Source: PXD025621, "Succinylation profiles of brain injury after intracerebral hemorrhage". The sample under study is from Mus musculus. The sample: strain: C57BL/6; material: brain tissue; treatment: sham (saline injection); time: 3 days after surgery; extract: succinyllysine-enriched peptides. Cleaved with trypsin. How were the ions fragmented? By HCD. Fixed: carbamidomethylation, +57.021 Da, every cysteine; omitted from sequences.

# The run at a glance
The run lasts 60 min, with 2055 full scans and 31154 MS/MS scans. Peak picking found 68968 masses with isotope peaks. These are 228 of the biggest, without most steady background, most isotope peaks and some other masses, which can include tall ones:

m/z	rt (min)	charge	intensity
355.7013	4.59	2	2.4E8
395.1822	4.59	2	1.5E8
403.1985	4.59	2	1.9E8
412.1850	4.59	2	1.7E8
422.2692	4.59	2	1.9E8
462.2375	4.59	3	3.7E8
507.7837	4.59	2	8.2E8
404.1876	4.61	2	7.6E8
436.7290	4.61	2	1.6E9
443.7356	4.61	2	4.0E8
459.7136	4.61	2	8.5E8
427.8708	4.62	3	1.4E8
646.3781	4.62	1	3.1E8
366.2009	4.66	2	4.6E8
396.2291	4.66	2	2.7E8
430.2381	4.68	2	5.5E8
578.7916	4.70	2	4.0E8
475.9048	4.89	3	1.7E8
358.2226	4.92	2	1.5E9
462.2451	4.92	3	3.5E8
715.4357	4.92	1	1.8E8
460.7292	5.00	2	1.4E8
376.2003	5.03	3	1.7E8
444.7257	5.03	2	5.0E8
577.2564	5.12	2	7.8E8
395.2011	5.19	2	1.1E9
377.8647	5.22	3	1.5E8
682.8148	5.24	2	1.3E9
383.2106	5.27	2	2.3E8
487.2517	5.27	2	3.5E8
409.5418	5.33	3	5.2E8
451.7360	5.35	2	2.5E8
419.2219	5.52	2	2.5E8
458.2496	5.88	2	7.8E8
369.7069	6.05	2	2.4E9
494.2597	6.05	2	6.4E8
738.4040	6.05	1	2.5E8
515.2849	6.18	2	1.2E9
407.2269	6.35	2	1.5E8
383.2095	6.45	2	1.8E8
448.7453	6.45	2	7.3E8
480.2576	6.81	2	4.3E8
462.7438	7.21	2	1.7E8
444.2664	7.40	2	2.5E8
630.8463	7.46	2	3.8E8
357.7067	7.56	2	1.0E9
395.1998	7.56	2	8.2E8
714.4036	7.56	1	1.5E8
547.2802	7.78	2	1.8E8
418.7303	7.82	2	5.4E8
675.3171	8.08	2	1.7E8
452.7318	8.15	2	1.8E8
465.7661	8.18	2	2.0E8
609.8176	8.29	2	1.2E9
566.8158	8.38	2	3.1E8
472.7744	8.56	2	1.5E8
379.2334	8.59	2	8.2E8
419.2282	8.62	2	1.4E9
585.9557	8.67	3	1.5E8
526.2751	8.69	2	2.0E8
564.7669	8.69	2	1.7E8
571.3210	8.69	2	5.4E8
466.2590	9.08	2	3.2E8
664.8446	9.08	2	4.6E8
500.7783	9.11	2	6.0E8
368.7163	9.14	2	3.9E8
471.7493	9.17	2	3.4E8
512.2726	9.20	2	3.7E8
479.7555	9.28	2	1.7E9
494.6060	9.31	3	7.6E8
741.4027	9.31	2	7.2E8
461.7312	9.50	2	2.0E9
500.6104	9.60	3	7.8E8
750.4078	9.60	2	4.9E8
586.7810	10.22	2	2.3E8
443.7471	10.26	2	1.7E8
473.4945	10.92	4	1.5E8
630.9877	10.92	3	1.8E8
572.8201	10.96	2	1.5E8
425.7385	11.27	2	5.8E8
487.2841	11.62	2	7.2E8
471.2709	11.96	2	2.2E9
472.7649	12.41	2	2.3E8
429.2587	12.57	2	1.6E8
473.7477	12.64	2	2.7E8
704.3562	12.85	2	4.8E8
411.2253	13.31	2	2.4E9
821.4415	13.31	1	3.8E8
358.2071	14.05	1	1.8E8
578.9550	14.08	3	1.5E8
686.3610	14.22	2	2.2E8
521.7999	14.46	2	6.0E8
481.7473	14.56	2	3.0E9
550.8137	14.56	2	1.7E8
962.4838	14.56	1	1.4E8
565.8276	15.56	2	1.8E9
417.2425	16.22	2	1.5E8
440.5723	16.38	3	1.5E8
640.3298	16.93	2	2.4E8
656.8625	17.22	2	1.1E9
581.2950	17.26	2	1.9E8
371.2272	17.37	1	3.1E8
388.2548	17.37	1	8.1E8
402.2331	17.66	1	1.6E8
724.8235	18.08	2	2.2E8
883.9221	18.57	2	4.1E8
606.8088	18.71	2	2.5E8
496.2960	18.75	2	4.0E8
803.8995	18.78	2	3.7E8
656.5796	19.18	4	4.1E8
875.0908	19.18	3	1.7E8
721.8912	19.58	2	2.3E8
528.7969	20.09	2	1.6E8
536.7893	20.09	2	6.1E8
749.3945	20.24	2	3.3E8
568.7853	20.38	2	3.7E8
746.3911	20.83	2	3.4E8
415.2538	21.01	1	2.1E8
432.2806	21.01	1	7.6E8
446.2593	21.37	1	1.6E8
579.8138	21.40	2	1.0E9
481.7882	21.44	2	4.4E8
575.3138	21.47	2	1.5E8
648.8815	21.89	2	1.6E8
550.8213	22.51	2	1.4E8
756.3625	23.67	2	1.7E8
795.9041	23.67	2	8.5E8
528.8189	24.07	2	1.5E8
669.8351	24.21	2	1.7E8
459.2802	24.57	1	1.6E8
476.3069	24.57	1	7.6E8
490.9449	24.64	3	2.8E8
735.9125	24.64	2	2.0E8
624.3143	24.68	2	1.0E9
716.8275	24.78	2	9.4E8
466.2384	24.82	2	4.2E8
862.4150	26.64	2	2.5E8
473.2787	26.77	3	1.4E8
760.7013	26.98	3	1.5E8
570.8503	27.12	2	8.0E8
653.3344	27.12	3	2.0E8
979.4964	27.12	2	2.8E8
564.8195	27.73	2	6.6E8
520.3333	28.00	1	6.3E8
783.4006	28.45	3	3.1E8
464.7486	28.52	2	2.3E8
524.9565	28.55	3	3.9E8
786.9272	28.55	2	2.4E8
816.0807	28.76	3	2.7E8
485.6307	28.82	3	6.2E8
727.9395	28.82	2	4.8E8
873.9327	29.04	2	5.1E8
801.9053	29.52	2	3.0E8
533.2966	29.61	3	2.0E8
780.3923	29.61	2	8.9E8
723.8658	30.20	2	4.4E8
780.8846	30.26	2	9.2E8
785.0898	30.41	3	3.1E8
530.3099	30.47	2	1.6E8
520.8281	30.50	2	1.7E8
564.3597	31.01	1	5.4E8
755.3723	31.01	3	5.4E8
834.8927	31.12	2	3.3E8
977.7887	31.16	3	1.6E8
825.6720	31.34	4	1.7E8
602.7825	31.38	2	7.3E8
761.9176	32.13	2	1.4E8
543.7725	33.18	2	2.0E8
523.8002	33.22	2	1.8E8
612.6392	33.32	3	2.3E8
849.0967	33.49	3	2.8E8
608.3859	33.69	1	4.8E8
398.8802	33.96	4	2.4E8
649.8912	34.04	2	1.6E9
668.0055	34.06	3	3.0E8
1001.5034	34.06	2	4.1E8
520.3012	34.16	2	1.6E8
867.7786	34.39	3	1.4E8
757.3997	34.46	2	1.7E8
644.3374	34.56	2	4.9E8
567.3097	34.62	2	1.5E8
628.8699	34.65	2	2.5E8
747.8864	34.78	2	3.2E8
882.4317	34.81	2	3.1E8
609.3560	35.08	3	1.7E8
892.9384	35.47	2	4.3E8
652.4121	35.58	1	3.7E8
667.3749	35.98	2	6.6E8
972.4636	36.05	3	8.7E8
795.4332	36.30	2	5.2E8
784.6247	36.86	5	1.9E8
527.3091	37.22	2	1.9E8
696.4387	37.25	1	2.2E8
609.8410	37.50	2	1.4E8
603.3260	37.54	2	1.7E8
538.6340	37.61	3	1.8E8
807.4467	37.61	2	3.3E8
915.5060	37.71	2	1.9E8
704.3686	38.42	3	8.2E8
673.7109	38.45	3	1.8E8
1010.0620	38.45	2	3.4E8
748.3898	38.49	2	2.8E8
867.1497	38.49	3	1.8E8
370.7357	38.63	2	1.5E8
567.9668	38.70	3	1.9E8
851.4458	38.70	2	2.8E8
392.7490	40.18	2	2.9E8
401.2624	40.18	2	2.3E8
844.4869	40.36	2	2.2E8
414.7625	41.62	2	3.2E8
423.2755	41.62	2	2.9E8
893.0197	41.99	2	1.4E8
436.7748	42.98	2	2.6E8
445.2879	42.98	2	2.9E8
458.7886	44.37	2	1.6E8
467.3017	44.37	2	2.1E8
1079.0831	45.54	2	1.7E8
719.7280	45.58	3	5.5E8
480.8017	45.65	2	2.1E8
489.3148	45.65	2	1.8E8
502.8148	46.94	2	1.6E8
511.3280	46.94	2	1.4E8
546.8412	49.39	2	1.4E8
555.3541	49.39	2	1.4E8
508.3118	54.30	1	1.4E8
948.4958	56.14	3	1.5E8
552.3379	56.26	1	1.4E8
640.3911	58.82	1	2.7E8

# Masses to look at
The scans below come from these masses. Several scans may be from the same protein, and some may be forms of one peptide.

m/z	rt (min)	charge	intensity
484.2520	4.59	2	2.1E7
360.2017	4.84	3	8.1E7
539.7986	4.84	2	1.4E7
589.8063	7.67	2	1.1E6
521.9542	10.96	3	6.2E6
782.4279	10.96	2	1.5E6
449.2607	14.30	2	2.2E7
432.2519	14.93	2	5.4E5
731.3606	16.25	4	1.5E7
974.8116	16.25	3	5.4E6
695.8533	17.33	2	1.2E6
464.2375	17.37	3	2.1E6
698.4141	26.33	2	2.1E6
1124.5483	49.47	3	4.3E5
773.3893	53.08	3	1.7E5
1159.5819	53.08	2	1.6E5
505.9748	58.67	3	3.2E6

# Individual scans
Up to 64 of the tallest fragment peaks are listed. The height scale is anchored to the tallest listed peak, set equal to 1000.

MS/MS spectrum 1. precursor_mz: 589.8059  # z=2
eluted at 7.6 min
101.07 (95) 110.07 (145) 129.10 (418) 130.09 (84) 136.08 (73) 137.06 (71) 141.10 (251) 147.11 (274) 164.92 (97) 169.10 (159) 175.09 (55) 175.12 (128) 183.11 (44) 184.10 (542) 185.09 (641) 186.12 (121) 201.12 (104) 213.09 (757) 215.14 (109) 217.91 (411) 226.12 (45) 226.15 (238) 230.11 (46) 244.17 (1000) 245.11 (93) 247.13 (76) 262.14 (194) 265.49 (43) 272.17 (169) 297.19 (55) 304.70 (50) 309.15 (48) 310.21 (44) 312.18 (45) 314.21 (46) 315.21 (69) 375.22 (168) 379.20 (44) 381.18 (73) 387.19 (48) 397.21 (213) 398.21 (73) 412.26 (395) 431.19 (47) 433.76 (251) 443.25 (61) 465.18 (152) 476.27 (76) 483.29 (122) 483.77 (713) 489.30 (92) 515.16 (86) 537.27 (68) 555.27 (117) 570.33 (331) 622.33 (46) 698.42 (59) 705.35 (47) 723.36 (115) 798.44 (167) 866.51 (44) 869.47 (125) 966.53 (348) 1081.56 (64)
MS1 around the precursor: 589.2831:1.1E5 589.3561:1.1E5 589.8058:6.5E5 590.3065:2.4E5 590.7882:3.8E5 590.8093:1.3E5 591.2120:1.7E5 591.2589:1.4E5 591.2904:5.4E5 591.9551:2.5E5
Marked peaks: [(129.10, "y1-H2O+"), (130.09, "y1-NH3+"), (141.10, "internal-PA-CO"), (147.11, "y1+"), (169.10, "internal-PA"), (185.09, "a2+"), (213.09, "b2+"), (226.15, "y2-H2O+"), (244.17, "y2+"), (297.19, "y3-H2O+"), (315.21, "y3+"), (381.18, "b4+"), (387.19, "internal-AK[+100.0160]S"), (397.21, "internal-PAK[+100.0160]"), (412.26, "y4+"), (483.29, "y5+"), (483.77, "y9++"), (555.27, "internal-PAK[+100.0160]SA"), (570.33, "y6+"), (798.44, "y7+"), (869.47, "y8+"), (966.53, "y9+"), (1081.56, "y10+")]
Sequence: PDPAK[+100.0160]SAPAPK
Match probability: 99%

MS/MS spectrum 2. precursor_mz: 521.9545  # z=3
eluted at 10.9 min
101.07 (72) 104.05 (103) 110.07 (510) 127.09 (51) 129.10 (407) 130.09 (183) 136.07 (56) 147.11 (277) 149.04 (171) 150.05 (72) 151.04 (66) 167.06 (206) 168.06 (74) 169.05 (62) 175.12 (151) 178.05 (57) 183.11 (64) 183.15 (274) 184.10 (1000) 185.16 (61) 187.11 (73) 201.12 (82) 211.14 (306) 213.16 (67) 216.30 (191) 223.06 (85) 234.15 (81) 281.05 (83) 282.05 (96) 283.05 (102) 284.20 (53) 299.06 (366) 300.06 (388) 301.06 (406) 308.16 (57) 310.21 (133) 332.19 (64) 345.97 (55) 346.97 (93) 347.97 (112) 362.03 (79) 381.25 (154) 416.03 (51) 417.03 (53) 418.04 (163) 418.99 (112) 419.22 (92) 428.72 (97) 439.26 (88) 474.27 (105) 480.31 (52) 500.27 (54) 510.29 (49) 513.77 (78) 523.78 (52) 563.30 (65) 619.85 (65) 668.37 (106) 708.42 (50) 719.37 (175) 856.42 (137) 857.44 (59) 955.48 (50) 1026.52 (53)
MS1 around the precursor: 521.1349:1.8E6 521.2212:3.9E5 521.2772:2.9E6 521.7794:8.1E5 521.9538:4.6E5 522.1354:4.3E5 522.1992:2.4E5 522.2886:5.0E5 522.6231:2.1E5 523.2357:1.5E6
Marked peaks: [(101.07, "Imm-Q"), (110.07, "Imm-H"), (129.10, "y1-H2O+"), (130.09, "y1-NH3+"), (147.11, "y1+"), (201.12, "a1+"), (284.20, "internal-LVA"), (308.16, "b2-H2O+"), (310.21, "internal-PLV"), (332.19, "y3+"), (381.25, "internal-PLVA"), (419.22, "y4+"), (428.72, "y8++"), (439.26, "b3+"), (480.31, "internal-PLVAV"), (513.77, "y10++"), (523.78, "b9++"), (563.30, "y11++"), (619.85, "y12++"), (668.37, "y13++"), (708.42, "b6+"), (719.37, "y7+"), (856.42, "y8+"), (1026.52, "y10+")]
Sequence: K[+100.0160]PLVAVHSNVSGQK
Match probability: 99%

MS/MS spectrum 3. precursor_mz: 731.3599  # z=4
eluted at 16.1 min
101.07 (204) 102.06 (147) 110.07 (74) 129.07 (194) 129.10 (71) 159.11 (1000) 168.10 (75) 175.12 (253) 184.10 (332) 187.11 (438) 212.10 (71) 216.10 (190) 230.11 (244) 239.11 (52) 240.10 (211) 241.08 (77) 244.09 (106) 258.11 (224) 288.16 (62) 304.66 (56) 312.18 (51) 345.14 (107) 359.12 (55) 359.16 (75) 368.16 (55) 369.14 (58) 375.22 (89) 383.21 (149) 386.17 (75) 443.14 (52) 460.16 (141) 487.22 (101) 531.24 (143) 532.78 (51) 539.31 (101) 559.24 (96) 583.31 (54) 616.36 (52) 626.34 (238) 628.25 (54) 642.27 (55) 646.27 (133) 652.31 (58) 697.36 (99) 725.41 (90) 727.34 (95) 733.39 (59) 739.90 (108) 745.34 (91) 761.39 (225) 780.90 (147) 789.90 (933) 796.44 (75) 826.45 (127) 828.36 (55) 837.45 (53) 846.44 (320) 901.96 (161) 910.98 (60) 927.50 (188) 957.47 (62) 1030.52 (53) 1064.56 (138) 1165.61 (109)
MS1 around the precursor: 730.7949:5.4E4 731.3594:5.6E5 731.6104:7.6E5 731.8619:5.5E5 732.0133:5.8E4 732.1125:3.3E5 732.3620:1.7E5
Marked peaks: [(101.07, "Imm-Q"), (102.06, "Imm-E"), (110.07, "Imm-H"), (129.07, "internal-GA"), (159.11, "a2+"), (175.12, "y1+"), (187.11, "b2+"), (212.10, "internal-TQ-H2O"), (216.10, "internal-TN"), (230.11, "internal-TQ"), (239.11, "internal-TH"), (240.10, "internal-QE-H2O"), (244.09, "internal-NE"), (258.11, "internal-QE"), (288.16, "b3+"), (304.66, "y6-H2O++"), (312.18, "y2+"), (345.14, "internal-TNE"), (359.16, "internal-TQE"), (368.16, "internal-QEQ-H2O"), (383.21, "y3+"), (386.17, "internal-QEQ"), (460.16, "internal-TNED"), (487.22, "internal-TQEQ"), (531.24, "b5+"), (532.78, "y10++"), (539.31, "y5+"), (583.31, "y11++"), (626.34, "y6+"), (628.25, "b6-H2O+"), (646.27, "b6+"), (697.36, "y12++"), (725.41, "y7+"), (727.34, "b7-H2O+"), (745.34, "b7+"), (761.39, "y14++"), (780.90, "y15-H2O++"), (789.90, "y15++"), (826.45, "y8+"), (828.36, "b8-H2O+"), (837.45, "y16-H2O++"), (846.44, "y16++"), (901.96, "y17-NH3++"), (927.50, "y9+"), (1030.52, "y19-NH3++"), (1064.56, "y10+"), (1165.61, "y11+")]
Sequence: SVTNEDVTQEQLGGAK[+100.0160]THTTVSGVAHR
Match probability: 99%

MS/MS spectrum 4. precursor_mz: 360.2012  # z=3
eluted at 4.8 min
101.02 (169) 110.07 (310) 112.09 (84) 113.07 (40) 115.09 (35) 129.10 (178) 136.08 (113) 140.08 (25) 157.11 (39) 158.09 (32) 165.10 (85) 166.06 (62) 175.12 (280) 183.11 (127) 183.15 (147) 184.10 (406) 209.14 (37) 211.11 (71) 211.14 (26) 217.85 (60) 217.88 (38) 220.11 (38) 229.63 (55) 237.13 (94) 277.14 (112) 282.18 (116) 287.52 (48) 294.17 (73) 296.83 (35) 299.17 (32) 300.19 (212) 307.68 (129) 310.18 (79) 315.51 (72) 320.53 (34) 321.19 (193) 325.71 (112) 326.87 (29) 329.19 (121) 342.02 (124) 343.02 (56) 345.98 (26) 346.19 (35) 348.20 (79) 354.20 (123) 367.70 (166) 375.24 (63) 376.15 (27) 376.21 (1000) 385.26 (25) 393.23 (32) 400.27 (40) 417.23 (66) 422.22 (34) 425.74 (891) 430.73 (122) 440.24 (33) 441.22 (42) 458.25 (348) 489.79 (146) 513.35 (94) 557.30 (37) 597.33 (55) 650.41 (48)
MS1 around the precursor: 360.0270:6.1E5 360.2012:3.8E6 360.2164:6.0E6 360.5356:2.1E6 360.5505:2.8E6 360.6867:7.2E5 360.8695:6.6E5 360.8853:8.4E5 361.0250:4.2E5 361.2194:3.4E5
Marked peaks: [(110.07, "Imm-H"), (112.09, "Imm-R-NH3"), (157.11, "y1-H2O+"), (158.09, "y1-NH3+"), (175.12, "y1+"), (209.14, "internal-VH-CO"), (229.63, "y3++"), (237.13, "internal-VH"), (294.17, "internal-HR"), (299.17, "y4-NH3++"), (300.19, "a2+"), (307.68, "y4++"), (310.18, "b2-H2O+"), (354.20, "precursor-H2O+++"), (367.70, "y5-NH3++"), (376.21, "y5++"), (393.23, "internal-VHR"), (417.23, "y6-NH3++"), (425.74, "y6++"), (440.24, "y3-H2O+"), (441.22, "y3-NH3+"), (458.25, "y3+"), (597.33, "y4-NH3+")]
Sequence: K[+100.0160]VHRPWR
Match probability: 99%

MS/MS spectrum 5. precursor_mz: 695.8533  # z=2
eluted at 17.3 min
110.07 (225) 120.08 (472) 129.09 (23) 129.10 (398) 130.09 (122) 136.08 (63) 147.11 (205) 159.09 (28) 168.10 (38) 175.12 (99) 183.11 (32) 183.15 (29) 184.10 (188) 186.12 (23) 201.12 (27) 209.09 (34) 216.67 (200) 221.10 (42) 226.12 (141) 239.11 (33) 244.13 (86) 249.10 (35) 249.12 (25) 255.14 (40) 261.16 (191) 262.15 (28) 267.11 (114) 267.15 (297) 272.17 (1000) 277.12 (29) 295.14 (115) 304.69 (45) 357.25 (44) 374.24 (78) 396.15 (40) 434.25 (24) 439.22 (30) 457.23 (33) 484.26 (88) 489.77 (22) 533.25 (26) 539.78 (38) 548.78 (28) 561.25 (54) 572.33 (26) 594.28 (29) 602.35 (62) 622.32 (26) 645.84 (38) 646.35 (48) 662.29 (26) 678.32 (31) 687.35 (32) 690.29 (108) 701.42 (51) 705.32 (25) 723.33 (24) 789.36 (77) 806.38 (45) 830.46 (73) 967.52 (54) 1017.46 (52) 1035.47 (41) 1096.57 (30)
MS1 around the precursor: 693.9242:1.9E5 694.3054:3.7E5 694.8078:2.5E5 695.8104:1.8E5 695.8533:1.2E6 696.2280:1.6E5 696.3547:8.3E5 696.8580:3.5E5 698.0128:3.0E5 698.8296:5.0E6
Marked peaks: [(110.07, "Imm-H"), (120.08, "Imm-F"), (129.10, "y1-H2O+"), (130.09, "y1-NH3+"), (147.11, "y1+"), (239.11, "internal-EH-CO"), (244.13, "y2-NH3+"), (249.10, "internal-EH-H2O"), (249.12, "internal-FE-CO"), (261.16, "y2+"), (267.11, "internal-EH"), (267.15, "a2+"), (277.12, "internal-FE"), (295.14, "b2+"), (374.24, "y3+"), (439.22, "internal-EVK[+100.0160]-H2O"), (457.23, "internal-EVK[+100.0160]"), (484.26, "y7++"), (533.25, "a4+"), (539.78, "y8-H2O++"), (548.78, "y8++"), (561.25, "b4+"), (594.28, "internal-HEVK[+100.0160]"), (602.35, "y4+"), (622.32, "y9++"), (662.29, "a5+"), (687.35, "precursor-NH3++"), (690.29, "b5+"), (701.42, "y5+"), (789.36, "b6+"), (830.46, "y6+"), (967.52, "y7+"), (1017.46, "b7+"), (1096.57, "y8+")]
Sequence: FFEHEVK[+100.0160]LNK
Match probability: 99%

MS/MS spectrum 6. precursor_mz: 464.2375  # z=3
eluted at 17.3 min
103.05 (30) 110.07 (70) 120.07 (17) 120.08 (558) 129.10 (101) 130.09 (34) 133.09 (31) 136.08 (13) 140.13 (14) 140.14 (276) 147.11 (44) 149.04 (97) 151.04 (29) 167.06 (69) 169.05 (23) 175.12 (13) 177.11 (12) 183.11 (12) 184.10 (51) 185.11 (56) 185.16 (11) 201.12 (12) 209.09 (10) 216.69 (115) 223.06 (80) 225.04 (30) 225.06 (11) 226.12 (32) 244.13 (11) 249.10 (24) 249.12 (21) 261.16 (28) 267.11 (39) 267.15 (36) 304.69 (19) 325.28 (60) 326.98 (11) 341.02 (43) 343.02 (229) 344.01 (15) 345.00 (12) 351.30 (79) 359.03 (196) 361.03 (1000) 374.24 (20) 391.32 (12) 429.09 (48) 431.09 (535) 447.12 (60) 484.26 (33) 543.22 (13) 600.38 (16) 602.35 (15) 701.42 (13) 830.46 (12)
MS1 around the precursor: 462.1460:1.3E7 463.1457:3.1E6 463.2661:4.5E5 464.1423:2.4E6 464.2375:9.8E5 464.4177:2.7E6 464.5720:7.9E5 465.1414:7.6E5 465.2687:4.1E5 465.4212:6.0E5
Same neutral mass as scan 5, at another charge and at about the same time. Recurring here: that scan's y1+, y2+, y3+, y4+, y5+, y6+ and y7++.
Marked peaks: [(110.07, "Imm-H"), (120.08, "Imm-F"), (129.10, "y1-H2O+"), (130.09, "y1-NH3+"), (147.11, "y1+"), (244.13, "y2-NH3+"), (261.16, "y2+"), (267.15, "a2+"), (374.24, "y3+"), (484.26, "y7++"), (602.35, "y4+"), (701.42, "y5+"), (830.46, "y6+")]
Sequence: FFEHEVK[+100.0160]LNK
Match probability: 99%

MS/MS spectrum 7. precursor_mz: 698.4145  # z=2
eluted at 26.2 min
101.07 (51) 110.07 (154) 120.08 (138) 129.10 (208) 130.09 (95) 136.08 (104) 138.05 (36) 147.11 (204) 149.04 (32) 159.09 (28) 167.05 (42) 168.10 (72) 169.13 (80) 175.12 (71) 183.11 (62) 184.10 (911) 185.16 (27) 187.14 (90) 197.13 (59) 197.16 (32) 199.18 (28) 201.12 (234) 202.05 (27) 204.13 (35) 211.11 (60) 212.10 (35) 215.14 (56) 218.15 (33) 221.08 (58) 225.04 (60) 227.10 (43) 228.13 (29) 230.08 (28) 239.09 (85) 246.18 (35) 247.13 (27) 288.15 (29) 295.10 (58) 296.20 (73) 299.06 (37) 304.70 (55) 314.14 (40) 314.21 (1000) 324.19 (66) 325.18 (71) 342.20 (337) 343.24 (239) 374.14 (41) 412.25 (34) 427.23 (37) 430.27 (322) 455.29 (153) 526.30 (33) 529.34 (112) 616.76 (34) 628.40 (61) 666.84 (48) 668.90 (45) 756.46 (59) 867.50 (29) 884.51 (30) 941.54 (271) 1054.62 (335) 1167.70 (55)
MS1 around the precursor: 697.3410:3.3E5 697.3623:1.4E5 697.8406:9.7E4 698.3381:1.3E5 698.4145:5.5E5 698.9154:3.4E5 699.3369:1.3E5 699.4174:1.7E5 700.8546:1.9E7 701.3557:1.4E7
Marked peaks: [(101.07, "Imm-Q"), (129.10, "y1-H2O+"), (130.09, "y1-NH3+"), (147.11, "y1+"), (169.13, "internal-PV-CO"), (197.13, "internal-PV"), (201.12, "a1+"), (228.13, "internal-QV"), (246.18, "y2+"), (314.21, "a2+"), (324.19, "b2-H2O+"), (342.20, "b2+"), (343.24, "y3+"), (412.25, "y4-H2O+"), (427.23, "internal-LGQQ"), (430.27, "y4+"), (455.29, "b3+"), (529.34, "y5+"), (628.40, "y6+"), (756.46, "y7+"), (867.50, "b7+"), (884.51, "y8+"), (941.54, "y9+"), (1054.62, "y10+"), (1167.70, "y11+")]
Sequence: K[+100.0160]LLGQQVVSPVK
Match probability: 99%

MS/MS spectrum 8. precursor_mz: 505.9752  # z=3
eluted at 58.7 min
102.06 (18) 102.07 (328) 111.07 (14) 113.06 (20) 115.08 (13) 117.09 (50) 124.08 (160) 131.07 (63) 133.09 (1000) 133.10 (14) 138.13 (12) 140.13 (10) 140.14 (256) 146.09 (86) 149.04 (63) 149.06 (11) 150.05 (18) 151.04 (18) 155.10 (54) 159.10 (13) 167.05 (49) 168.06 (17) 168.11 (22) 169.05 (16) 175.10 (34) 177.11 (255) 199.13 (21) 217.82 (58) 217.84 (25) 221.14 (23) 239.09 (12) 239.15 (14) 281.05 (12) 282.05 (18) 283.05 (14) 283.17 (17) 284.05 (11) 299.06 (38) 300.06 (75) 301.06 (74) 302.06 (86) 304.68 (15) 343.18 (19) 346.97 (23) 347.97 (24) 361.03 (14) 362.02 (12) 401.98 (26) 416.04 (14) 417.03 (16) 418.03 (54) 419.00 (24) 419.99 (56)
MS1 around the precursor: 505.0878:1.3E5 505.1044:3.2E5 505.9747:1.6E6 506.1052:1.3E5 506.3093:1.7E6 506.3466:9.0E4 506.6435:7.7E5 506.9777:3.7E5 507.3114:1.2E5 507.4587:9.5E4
Marked peaks: none
Sequence: not identified

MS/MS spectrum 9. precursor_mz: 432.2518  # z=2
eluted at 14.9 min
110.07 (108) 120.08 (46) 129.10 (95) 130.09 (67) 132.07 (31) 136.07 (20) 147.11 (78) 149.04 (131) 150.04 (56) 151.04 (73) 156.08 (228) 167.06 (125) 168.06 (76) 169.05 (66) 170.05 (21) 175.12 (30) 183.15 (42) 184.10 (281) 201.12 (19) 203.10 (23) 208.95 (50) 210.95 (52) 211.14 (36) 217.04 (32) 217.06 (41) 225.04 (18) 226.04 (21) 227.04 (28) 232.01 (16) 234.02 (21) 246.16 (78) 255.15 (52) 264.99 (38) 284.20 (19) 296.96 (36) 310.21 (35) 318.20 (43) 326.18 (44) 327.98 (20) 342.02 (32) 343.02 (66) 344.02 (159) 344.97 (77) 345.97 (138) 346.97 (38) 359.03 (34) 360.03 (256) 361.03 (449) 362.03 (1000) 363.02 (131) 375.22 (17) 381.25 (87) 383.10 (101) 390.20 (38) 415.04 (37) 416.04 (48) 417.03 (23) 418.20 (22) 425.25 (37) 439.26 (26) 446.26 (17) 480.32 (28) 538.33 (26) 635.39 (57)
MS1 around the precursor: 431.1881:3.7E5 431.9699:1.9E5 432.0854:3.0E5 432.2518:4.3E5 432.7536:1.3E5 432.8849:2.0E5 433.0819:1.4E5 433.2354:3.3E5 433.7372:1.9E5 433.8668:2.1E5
Marked peaks: [(110.07, "Imm-H"), (156.08, "y1+"), (201.12, "a1+"), (255.15, "y2+"), (318.20, "y6++"), (326.18, "y3+"), (425.25, "y4+"), (439.26, "b3+"), (635.39, "y6+")]
Sequence: K[+100.0160]PLVAVH
Match probability: 40%
Also possible: another sequence or form (60%)

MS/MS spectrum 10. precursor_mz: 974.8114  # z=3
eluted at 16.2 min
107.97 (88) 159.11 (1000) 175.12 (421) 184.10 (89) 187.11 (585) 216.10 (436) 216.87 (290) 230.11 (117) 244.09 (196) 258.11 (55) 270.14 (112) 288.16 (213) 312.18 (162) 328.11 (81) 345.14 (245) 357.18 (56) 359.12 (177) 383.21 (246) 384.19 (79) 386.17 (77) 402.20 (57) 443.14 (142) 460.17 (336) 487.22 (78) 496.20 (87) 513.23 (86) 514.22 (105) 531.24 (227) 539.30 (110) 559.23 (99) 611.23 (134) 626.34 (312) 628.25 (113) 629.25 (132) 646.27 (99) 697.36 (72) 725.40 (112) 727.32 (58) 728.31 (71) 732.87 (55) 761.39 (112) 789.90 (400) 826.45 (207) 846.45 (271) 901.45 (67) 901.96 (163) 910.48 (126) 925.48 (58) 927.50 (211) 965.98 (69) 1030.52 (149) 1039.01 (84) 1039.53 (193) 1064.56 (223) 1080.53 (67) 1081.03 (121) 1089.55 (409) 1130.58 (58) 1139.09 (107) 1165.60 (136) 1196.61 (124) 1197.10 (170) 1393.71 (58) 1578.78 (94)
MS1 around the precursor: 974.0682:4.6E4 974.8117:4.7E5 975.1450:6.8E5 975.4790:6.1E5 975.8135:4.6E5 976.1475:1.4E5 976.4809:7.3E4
Same neutral mass as scan 3, at another charge and at about the same time. Recurring here: scan 3's y8+, y9+, y10+, y11+, y12++, y14++, y15++ and y16++.
Marked peaks: [(159.11, "a2+"), (175.12, "y1+"), (187.11, "b2+"), (216.10, "internal-TN"), (230.11, "internal-TQ"), (244.09, "internal-NE"), (258.11, "internal-QE"), (270.14, "b3-H2O+"), (288.16, "b3+"), (312.18, "y2+"), (345.14, "internal-TNE"), (357.18, "internal-GAK[+100.0160]"), (359.12, "internal-NED"), (383.21, "y3+"), (384.19, "b4-H2O+"), (386.17, "internal-QEQ"), (402.20, "b4+"), (460.17, "internal-TNED"), (487.22, "internal-TQEQ"), (513.23, "b5-H2O+"), (514.22, "b5-NH3+"), (531.24, "b5+"), (539.30, "y5+"), (626.34, "y6+"), (628.25, "b6-H2O+"), (629.25, "b6-NH3+"), (646.27, "b6+"), (697.36, "y12++"), (725.40, "y7+"), (727.32, "b7-H2O+"), (728.31, "b7-NH3+"), (732.87, "y13++"), (761.39, "y14++"), (789.90, "y15++"), (826.45, "y8+"), (846.45, "y16++"), (901.96, "y17-NH3++"), (910.48, "y17++"), (927.50, "y9+"), (965.98, "y18-H2O++"), (1030.52, "y19-NH3++"), (1039.01, "y19++"), (1064.56, "y10+"), (1080.53, "y20-H2O++"), (1081.03, "y20-NH3++"), (1089.55, "y20++"), (1130.58, "y21-NH3++"), (1139.09, "y21++"), (1165.60, "y11+"), (1393.71, "y12+"), (1578.78, "y15+")]
Sequence: SVTNEDVTQEQLGGAK[+100.0160]THTTVSGVAHR
Match probability: 99%

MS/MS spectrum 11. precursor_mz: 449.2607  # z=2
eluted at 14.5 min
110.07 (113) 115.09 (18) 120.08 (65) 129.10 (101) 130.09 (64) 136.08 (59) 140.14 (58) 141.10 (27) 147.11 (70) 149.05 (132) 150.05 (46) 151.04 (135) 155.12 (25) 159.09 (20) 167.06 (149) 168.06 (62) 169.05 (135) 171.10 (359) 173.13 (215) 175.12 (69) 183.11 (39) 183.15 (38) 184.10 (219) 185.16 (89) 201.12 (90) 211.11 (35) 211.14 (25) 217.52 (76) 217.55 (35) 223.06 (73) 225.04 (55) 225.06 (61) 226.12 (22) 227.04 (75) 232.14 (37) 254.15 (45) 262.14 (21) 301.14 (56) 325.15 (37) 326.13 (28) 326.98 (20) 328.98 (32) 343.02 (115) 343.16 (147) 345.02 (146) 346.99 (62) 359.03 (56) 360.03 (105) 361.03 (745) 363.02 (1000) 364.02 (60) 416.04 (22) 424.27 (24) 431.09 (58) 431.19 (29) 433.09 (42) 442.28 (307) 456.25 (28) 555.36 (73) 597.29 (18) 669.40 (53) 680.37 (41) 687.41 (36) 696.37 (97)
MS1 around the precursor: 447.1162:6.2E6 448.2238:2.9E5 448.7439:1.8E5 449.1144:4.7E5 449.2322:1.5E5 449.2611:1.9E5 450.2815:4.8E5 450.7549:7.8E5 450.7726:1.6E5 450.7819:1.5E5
Marked peaks: [(175.12, "y1+"), (201.12, "a1+"), (232.14, "y2+"), (325.15, "b2-H2O+"), (326.13, "b2-NH3+"), (343.16, "b2+"), (424.27, "y4-H2O+"), (442.28, "y4+"), (456.25, "b3+"), (555.36, "y5+"), (669.40, "y6+")]
Sequence: K[+100.0160]NIPLGR
Match probability: 90%

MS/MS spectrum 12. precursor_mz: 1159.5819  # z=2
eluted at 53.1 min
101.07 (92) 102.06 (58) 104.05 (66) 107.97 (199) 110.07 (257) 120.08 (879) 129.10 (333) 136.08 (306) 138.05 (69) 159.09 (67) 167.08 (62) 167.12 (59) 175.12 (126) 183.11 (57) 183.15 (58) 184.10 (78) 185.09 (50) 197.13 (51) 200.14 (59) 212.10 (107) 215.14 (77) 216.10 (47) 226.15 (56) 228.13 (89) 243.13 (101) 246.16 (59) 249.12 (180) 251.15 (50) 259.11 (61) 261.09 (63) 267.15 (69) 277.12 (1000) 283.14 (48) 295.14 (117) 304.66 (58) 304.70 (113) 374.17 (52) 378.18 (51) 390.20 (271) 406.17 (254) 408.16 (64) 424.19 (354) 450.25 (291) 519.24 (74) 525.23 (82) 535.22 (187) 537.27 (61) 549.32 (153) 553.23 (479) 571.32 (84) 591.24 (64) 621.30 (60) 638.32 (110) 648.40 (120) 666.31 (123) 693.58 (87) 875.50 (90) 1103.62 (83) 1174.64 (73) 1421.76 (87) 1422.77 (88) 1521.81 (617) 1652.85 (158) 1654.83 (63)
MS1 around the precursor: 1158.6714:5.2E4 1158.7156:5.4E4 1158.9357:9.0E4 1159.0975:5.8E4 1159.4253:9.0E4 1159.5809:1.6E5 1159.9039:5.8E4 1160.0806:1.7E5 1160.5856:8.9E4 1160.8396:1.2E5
Marked peaks: [(102.06, "a1+"), (104.05, "Imm-M"), (120.08, "Imm-F"), (136.08, "Imm-Y"), (167.08, "internal-PS-H2O"), (175.12, "y1+"), (185.09, "internal-PS"), (200.14, "internal-NI-CO"), (215.14, "internal-EI-CO"), (228.13, "internal-NI"), (243.13, "internal-EI"), (246.16, "y2+"), (249.12, "a2+"), (259.11, "b2-H2O+"), (267.15, "internal-FF-CO"), (277.12, "b2+"), (295.14, "internal-FF"), (374.17, "internal-EIM"), (390.20, "internal-FEI"), (406.17, "b3-H2O+"), (424.19, "b3+"), (450.25, "y4+"), (525.23, "a4+"), (535.22, "b4-H2O+"), (537.27, "internal-FFEI"), (549.32, "y5+"), (553.23, "b4+"), (638.32, "a5+"), (666.31, "b5+"), (875.50, "y8+"), (1103.62, "y9+"), (1521.81, "y13+"), (1652.85, "y14+")]
Sequence: EFFEIMPSYAK[+100.0160]NIVVGFAR
Match probability: 99%

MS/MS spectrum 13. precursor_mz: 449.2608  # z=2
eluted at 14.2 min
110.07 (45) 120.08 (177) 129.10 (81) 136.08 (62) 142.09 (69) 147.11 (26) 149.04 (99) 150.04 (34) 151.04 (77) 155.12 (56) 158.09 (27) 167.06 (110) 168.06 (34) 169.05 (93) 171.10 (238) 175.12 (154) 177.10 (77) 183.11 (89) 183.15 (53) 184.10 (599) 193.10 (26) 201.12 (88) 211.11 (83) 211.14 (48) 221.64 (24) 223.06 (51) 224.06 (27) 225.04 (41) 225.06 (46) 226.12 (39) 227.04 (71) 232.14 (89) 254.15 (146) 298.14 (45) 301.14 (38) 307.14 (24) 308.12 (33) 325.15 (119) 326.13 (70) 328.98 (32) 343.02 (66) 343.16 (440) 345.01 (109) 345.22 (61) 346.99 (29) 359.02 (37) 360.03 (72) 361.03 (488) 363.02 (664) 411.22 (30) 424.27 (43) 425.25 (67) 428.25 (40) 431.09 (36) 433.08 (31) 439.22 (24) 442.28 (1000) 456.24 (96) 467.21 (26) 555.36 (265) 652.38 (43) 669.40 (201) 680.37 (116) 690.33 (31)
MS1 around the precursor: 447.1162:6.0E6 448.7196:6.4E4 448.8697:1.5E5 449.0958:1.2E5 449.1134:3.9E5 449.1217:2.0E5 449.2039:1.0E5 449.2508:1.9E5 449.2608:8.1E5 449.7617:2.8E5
Same precursor as scan 11 and at about the same time. The peaks in common include scan 11's b2+, b3+, y1+, y2+, y4+, y5+ and y6+.
Marked peaks: [(158.09, "y1-NH3+"), (175.12, "y1+"), (201.12, "a1+"), (221.64, "y4++"), (232.14, "y2+"), (325.15, "b2-H2O+"), (326.13, "b2-NH3+"), (343.16, "b2+"), (345.22, "y3+"), (424.27, "y4-H2O+"), (425.25, "y4-NH3+"), (428.25, "a3+"), (439.22, "b3-NH3+"), (442.28, "y4+"), (456.24, "b3+"), (555.36, "y5+"), (652.38, "y6-NH3+"), (669.40, "y6+")]
Sequence: K[+100.0160]NIPLGR
Match probability: 99%

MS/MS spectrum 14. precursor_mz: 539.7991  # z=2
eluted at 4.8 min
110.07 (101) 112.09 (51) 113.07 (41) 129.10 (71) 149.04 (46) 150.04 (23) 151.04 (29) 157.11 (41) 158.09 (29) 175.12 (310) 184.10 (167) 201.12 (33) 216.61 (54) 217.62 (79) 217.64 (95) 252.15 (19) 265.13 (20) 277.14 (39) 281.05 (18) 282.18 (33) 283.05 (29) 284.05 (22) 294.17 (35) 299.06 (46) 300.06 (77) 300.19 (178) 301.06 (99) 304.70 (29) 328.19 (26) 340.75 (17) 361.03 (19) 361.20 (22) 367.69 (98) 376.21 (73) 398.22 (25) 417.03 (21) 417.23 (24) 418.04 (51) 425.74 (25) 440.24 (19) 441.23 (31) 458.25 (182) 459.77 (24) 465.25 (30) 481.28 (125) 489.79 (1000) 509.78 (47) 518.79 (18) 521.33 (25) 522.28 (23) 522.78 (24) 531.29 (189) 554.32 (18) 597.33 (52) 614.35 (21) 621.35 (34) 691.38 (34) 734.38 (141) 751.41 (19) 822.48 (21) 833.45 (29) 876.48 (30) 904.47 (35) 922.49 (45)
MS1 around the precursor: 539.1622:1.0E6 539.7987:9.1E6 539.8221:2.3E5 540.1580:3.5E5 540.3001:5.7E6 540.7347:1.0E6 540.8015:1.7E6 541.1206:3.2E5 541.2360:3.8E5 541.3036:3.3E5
Same neutral mass as scan 4, at another charge and at about the same time. Recurring here: that scan's y1+, y3+, y5++ and y6++.
Marked peaks: [(110.07, "Imm-H"), (112.09, "Imm-R-NH3"), (157.11, "y1-H2O+"), (158.09, "y1-NH3+"), (175.12, "y1+"), (201.12, "a1+"), (300.19, "a2+"), (328.19, "b2+"), (361.20, "y2+"), (367.69, "y5-NH3++"), (376.21, "y5++"), (417.23, "y6-NH3++"), (425.74, "y6++"), (440.24, "y3-H2O+"), (441.23, "y3-NH3+"), (458.25, "y3+"), (465.25, "b3+"), (531.29, "precursor-NH3++"), (597.33, "y4-NH3+"), (614.35, "y4+"), (621.35, "b4+"), (734.38, "y5-NH3+"), (751.41, "y5+"), (833.45, "y6-NH3+"), (876.48, "a6+"), (904.47, "b6+")]
Sequence: K[+100.0160]VHRPWR
Match probability: 99%

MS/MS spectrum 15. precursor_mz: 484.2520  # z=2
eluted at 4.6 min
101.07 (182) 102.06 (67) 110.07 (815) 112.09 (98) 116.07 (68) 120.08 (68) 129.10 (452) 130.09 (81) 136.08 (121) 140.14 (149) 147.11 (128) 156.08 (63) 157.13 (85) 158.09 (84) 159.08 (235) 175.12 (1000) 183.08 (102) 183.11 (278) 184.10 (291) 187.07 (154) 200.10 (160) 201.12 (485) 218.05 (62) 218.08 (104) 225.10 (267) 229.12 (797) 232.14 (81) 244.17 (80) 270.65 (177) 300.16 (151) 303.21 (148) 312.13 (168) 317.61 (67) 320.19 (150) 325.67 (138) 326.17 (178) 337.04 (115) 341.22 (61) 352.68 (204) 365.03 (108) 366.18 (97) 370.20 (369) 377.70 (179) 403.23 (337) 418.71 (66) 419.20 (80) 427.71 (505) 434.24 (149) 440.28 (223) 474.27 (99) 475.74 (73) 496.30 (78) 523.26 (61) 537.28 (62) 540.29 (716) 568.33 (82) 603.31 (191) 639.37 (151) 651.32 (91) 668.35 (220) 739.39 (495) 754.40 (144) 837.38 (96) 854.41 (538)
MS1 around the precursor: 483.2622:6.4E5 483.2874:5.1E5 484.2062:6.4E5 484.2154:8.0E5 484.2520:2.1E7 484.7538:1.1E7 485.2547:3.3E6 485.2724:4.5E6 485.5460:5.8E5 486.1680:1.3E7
Marked peaks: [(101.07, "Imm-Q"), (110.07, "Imm-H"), (112.09, "Imm-R-NH3"), (158.09, "y1-NH3+"), (159.08, "internal-DA-CO"), (175.12, "y1+"), (187.07, "internal-DA"), (200.10, "internal-AQ"), (201.12, "a2+"), (229.12, "b2+"), (300.16, "b3+"), (326.17, "y4-NH3++"), (366.18, "internal-HK[+100.0160]"), (370.20, "y5++"), (403.23, "y2+"), (418.71, "y6-H2O++"), (419.20, "y6-NH3++"), (427.71, "y6++"), (475.74, "precursor-NH3++"), (523.26, "y3-NH3+"), (540.29, "y3+"), (651.32, "y4-NH3+"), (668.35, "y4+"), (739.39, "y5+"), (837.38, "y6-NH3+"), (854.41, "y6+")]
Sequence: IDAQHK[+100.0160]R
Match probability: 99%

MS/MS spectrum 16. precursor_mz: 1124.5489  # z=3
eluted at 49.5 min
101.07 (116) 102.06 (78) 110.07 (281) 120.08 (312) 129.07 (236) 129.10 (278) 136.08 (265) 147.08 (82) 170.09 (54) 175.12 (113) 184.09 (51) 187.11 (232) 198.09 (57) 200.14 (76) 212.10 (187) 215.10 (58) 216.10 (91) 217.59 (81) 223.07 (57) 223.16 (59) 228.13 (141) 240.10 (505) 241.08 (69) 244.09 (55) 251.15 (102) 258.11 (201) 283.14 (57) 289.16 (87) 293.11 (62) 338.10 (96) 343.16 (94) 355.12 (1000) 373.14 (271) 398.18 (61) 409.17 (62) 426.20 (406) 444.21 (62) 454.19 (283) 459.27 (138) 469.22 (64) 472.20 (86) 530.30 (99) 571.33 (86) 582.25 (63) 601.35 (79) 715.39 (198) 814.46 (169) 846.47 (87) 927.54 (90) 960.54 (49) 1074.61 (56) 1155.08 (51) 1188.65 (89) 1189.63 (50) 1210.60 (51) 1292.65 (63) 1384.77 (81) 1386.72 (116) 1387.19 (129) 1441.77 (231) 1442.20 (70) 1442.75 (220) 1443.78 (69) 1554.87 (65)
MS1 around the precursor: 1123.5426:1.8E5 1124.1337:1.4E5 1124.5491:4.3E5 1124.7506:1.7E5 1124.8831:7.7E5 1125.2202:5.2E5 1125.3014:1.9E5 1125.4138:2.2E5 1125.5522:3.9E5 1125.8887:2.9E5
Marked peaks: [(101.07, "Imm-Q"), (102.06, "a1+"), (110.07, "Imm-H"), (120.08, "Imm-F"), (129.07, "internal-AG"), (175.12, "y1+"), (187.11, "internal-DV-CO"), (198.09, "internal-QS-H2O"), (200.14, "internal-VQ-CO"), (215.10, "internal-DV"), (216.10, "internal-QS"), (223.16, "internal-HL-CO"), (228.13, "internal-VQ"), (240.10, "b2-H2O+"), (241.08, "b2-NH3+"), (244.09, "internal-QD"), (251.15, "internal-HL"), (258.11, "b2+"), (289.16, "y2+"), (343.16, "internal-QDV"), (355.12, "b3-H2O+"), (373.14, "b3+"), (444.21, "a4+"), (454.19, "b4-H2O+"), (459.27, "y4+"), (472.20, "b4+"), (530.30, "y5+"), (582.25, "b5-H2O+"), (601.35, "y6+"), (715.39, "y7+"), (814.46, "y8+"), (846.47, "y16++"), (927.54, "y9+"), (960.54, "y17++"), (1074.61, "y10+"), (1155.08, "y20++"), (1188.65, "y11+"), (1210.60, "y21-NH3++"), (1292.65, "y22++"), (1384.77, "y13+"), (1441.77, "y14+"), (1442.20, "y25-NH3++"), (1554.87, "y15+")]
Sequence: EQDVQSTFQEMEK[+100.0160]HLGPVNFLVNAAGINR
Match probability: 99%

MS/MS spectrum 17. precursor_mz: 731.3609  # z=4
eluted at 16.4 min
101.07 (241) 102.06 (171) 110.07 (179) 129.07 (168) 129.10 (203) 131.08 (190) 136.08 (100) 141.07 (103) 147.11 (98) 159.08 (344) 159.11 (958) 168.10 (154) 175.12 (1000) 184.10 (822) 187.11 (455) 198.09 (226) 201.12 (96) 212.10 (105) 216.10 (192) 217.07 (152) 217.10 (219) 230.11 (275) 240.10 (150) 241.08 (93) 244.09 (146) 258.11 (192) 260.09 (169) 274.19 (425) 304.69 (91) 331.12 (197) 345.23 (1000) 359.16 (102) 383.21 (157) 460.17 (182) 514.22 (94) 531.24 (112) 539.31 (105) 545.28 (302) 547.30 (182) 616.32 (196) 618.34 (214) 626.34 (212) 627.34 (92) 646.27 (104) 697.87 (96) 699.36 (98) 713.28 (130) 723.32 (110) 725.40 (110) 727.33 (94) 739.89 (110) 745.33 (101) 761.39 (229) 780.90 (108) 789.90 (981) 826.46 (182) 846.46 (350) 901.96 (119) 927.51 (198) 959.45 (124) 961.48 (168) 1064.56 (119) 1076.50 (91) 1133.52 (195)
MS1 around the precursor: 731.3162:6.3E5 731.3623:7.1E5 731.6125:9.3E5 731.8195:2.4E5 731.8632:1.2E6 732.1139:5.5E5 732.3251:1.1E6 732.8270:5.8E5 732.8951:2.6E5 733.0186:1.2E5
The same neutral mass as scan 10, in a different charge state and at about the same time. The peaks in common include scan 10's y6+, y7+, y8+, y9+, y10+, y14++, y15++ and y16++.
Marked peaks: [(101.07, "Imm-Q"), (102.06, "Imm-E"), (110.07, "Imm-H"), (129.07, "internal-GA"), (159.11, "a2+"), (175.12, "y1+"), (187.11, "b2+"), (198.09, "internal-TN-H2O"), (201.12, "internal-VT"), (212.10, "internal-TQ-H2O"), (216.10, "internal-TN"), (230.11, "internal-TQ"), (240.10, "internal-QE-H2O"), (244.09, "internal-NE"), (258.11, "internal-QE"), (359.16, "internal-TQE"), (383.21, "y3+"), (460.17, "internal-TNED"), (514.22, "b5-NH3+"), (531.24, "b5+"), (539.31, "y5+"), (626.34, "y6+"), (646.27, "b6+"), (725.40, "y7+"), (727.33, "b7-H2O+"), (745.33, "b7+"), (761.39, "y14++"), (780.90, "y15-H2O++"), (789.90, "y15++"), (826.46, "y8+"), (846.46, "y16++"), (901.96, "y17-NH3++"), (927.51, "y9+"), (1064.56, "y10+")]
Sequence: SVTNEDVTQEQLGGAK[+100.0160]THTTVSGVAHR
Match probability: 99%

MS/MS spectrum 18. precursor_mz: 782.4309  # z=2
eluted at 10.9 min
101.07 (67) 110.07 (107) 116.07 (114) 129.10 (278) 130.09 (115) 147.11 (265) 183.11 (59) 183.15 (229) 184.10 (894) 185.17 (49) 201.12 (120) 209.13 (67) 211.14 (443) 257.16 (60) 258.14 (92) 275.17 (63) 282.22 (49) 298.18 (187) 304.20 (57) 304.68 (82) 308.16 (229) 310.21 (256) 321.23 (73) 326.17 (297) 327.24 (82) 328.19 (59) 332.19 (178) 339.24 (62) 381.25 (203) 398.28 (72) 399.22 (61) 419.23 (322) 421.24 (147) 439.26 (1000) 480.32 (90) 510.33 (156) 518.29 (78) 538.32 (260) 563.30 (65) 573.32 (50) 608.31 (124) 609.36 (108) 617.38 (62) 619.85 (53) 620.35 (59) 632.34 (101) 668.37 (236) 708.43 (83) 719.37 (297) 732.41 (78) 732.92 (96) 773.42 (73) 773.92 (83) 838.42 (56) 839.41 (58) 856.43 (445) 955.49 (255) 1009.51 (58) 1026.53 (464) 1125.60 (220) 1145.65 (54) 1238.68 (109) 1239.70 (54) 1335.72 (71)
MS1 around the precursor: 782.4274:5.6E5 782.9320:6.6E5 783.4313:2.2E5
The same neutral mass as scan 2, in a different charge state and at about the same time. Shared peaks include scan 2's y3+, y4+, y7+, y8+, y10+, y11++, y12++ and y13++.
Marked peaks: [(101.07, "Imm-Q"), (110.07, "Imm-H"), (129.10, "y1-H2O+"), (130.09, "y1-NH3+"), (147.11, "y1+"), (183.15, "internal-PL-CO"), (201.12, "a1+"), (211.14, "internal-PL"), (257.16, "y2-H2O+"), (258.14, "y2-NH3+"), (275.17, "y2+"), (298.18, "a2+"), (308.16, "b2-H2O+"), (310.21, "internal-PLV"), (326.17, "b2+"), (332.19, "y3+"), (381.25, "internal-PLVA"), (419.23, "y4+"), (421.24, "b3-H2O+"), (439.26, "b3+"), (480.32, "internal-PLVAV"), (510.33, "a4+"), (518.29, "y5+"), (538.32, "b4+"), (563.30, "y11++"), (573.32, "b10++"), (609.36, "b5+"), (617.38, "internal-PLVAVH"), (619.85, "y12++"), (620.35, "y12++ 13C"), (632.34, "y6+"), (668.37, "y13++"), (708.43, "b6+"), (719.37, "y7+"), (773.42, "precursor-H2O++"), (773.92, "precursor-NH3++"), (838.42, "y8-H2O+"), (839.41, "y8-H2O+ 13C"), (856.43, "y8+"), (955.49, "y9+"), (1009.51, "y10-NH3+"), (1026.53, "y10+"), (1125.60, "y11+"), (1238.68, "y12+")]
Sequence: K[+100.0160]PLVAVHSNVSGQK
Match probability: 99%

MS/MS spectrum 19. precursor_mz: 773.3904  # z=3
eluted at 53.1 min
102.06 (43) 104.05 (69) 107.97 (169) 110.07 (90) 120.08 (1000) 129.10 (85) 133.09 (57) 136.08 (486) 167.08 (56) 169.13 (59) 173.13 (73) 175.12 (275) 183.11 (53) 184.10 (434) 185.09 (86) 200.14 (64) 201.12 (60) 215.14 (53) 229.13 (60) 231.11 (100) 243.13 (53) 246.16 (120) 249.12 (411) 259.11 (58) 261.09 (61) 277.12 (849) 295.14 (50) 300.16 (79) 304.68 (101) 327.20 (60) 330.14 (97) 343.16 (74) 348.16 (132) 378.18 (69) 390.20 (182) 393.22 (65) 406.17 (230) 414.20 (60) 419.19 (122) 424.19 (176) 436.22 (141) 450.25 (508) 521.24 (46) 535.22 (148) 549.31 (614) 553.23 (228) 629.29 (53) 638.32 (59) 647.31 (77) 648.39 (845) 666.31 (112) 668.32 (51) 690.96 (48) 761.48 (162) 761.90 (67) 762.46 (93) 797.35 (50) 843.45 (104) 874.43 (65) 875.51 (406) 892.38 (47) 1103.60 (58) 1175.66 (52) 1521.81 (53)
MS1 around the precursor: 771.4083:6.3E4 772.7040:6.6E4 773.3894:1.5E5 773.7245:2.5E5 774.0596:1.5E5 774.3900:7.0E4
Same neutral mass as scan 12, in a different charge state and at about the same time. Recurring here: scan 12's b5+, y1+, y2+, y4+, y5+, y8+, y9+ and y13+.
Marked peaks: [(102.06, "a1+"), (104.05, "Imm-M"), (120.08, "Imm-F"), (136.08, "Imm-Y"), (167.08, "internal-PS-H2O"), (175.12, "y1+"), (185.09, "internal-PS"), (215.14, "internal-EI-CO"), (229.13, "y2-NH3+"), (243.13, "internal-EI"), (246.16, "y2+"), (249.12, "a2+"), (259.11, "b2-H2O+"), (277.12, "b2+"), (295.14, "internal-FF"), (300.16, "internal-AK[+100.0160]"), (327.20, "internal-NIV"), (330.14, "internal-PSY-H2O"), (343.16, "internal-K[+100.0160]N"), (348.16, "internal-PSY"), (390.20, "internal-FEI"), (393.22, "y3+"), (406.17, "b3-H2O+"), (414.20, "internal-AK[+100.0160]N"), (419.19, "internal-PSYA"), (424.19, "b3+"), (450.25, "y4+"), (521.24, "internal-FEIM"), (535.22, "b4-H2O+"), (549.31, "y5+"), (553.23, "b4+"), (638.32, "a5+"), (647.31, "internal-PSYAK[+100.0160]"), (648.39, "y6+"), (666.31, "b5+"), (797.35, "b6+"), (875.51, "y8+"), (1103.60, "y9+"), (1521.81, "y13+")]
Sequence: EFFEIMPSYAK[+100.0160]NIVVGFAR
Match probability: 99%

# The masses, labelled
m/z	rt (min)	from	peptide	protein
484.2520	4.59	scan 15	IDAQHK[+100.0160]R	Pccb
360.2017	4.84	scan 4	K[+100.0160]VHRPWR	Pccb
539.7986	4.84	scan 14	K[+100.0160]VHRPWR	Pccb
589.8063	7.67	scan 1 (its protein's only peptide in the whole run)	PDPAK[+100.0160]SAPAPK	H2bc18 (rests on one peptide)
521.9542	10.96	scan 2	K[+100.0160]PLVAVHSNVSGQK	Mcat
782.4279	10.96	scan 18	K[+100.0160]PLVAVHSNVSGQK	Mcat
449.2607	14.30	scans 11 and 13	K[+100.0160]NIPLGR	Cbr4
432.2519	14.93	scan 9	K[+100.0160]PLVAVH (only a guess)	Mcat, if the peptide is right
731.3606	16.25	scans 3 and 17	SVTNEDVTQEQLGGAK[+100.0160]THTTVSGVAHR	Pccb
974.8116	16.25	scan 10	SVTNEDVTQEQLGGAK[+100.0160]THTTVSGVAHR	Pccb
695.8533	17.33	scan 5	FFEHEVK[+100.0160]LNK	Atp6v0d1
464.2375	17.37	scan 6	FFEHEVK[+100.0160]LNK	Atp6v0d1
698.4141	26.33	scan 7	K[+100.0160]LLGQQVVSPVK	Mcat
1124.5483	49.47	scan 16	EQDVQSTFQEMEK[+100.0160]HLGPVNFLVNAAGINR	Cbr4
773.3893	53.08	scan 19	EFFEIMPSYAK[+100.0160]NIVVGFAR	Pccb
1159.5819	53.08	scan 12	EFFEIMPSYAK[+100.0160]NIVVGFAR	Pccb
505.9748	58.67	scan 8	unknown	-

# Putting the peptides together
- Scans 2, 7 and 18: 2 peptides of Malonyl-CoA-acyl carrier protein transacylase, mitochondrial (Mcat, Q8R3F5). These scans cover residues 290-303 and 312-323 of its 381 residues. Scan 9 may belong here too.
- Scans 3, 4, 10, 12, 14, 15, 17 and 19: 4 peptides of Propionyl-CoA carboxylase beta chain, mitochondrial (Pccb, Q99MN9). These scans cover residues 57-63, 235-261, 330-348 and 528-534 of its 541 residues.
- Scans 11, 13 and 16: 2 peptides of 3-oxoacyl-[acyl-carrier-protein] reductase (Cbr4, Q91VT4). These scans cover residues 60-88 and 195-201 of its 236 residues.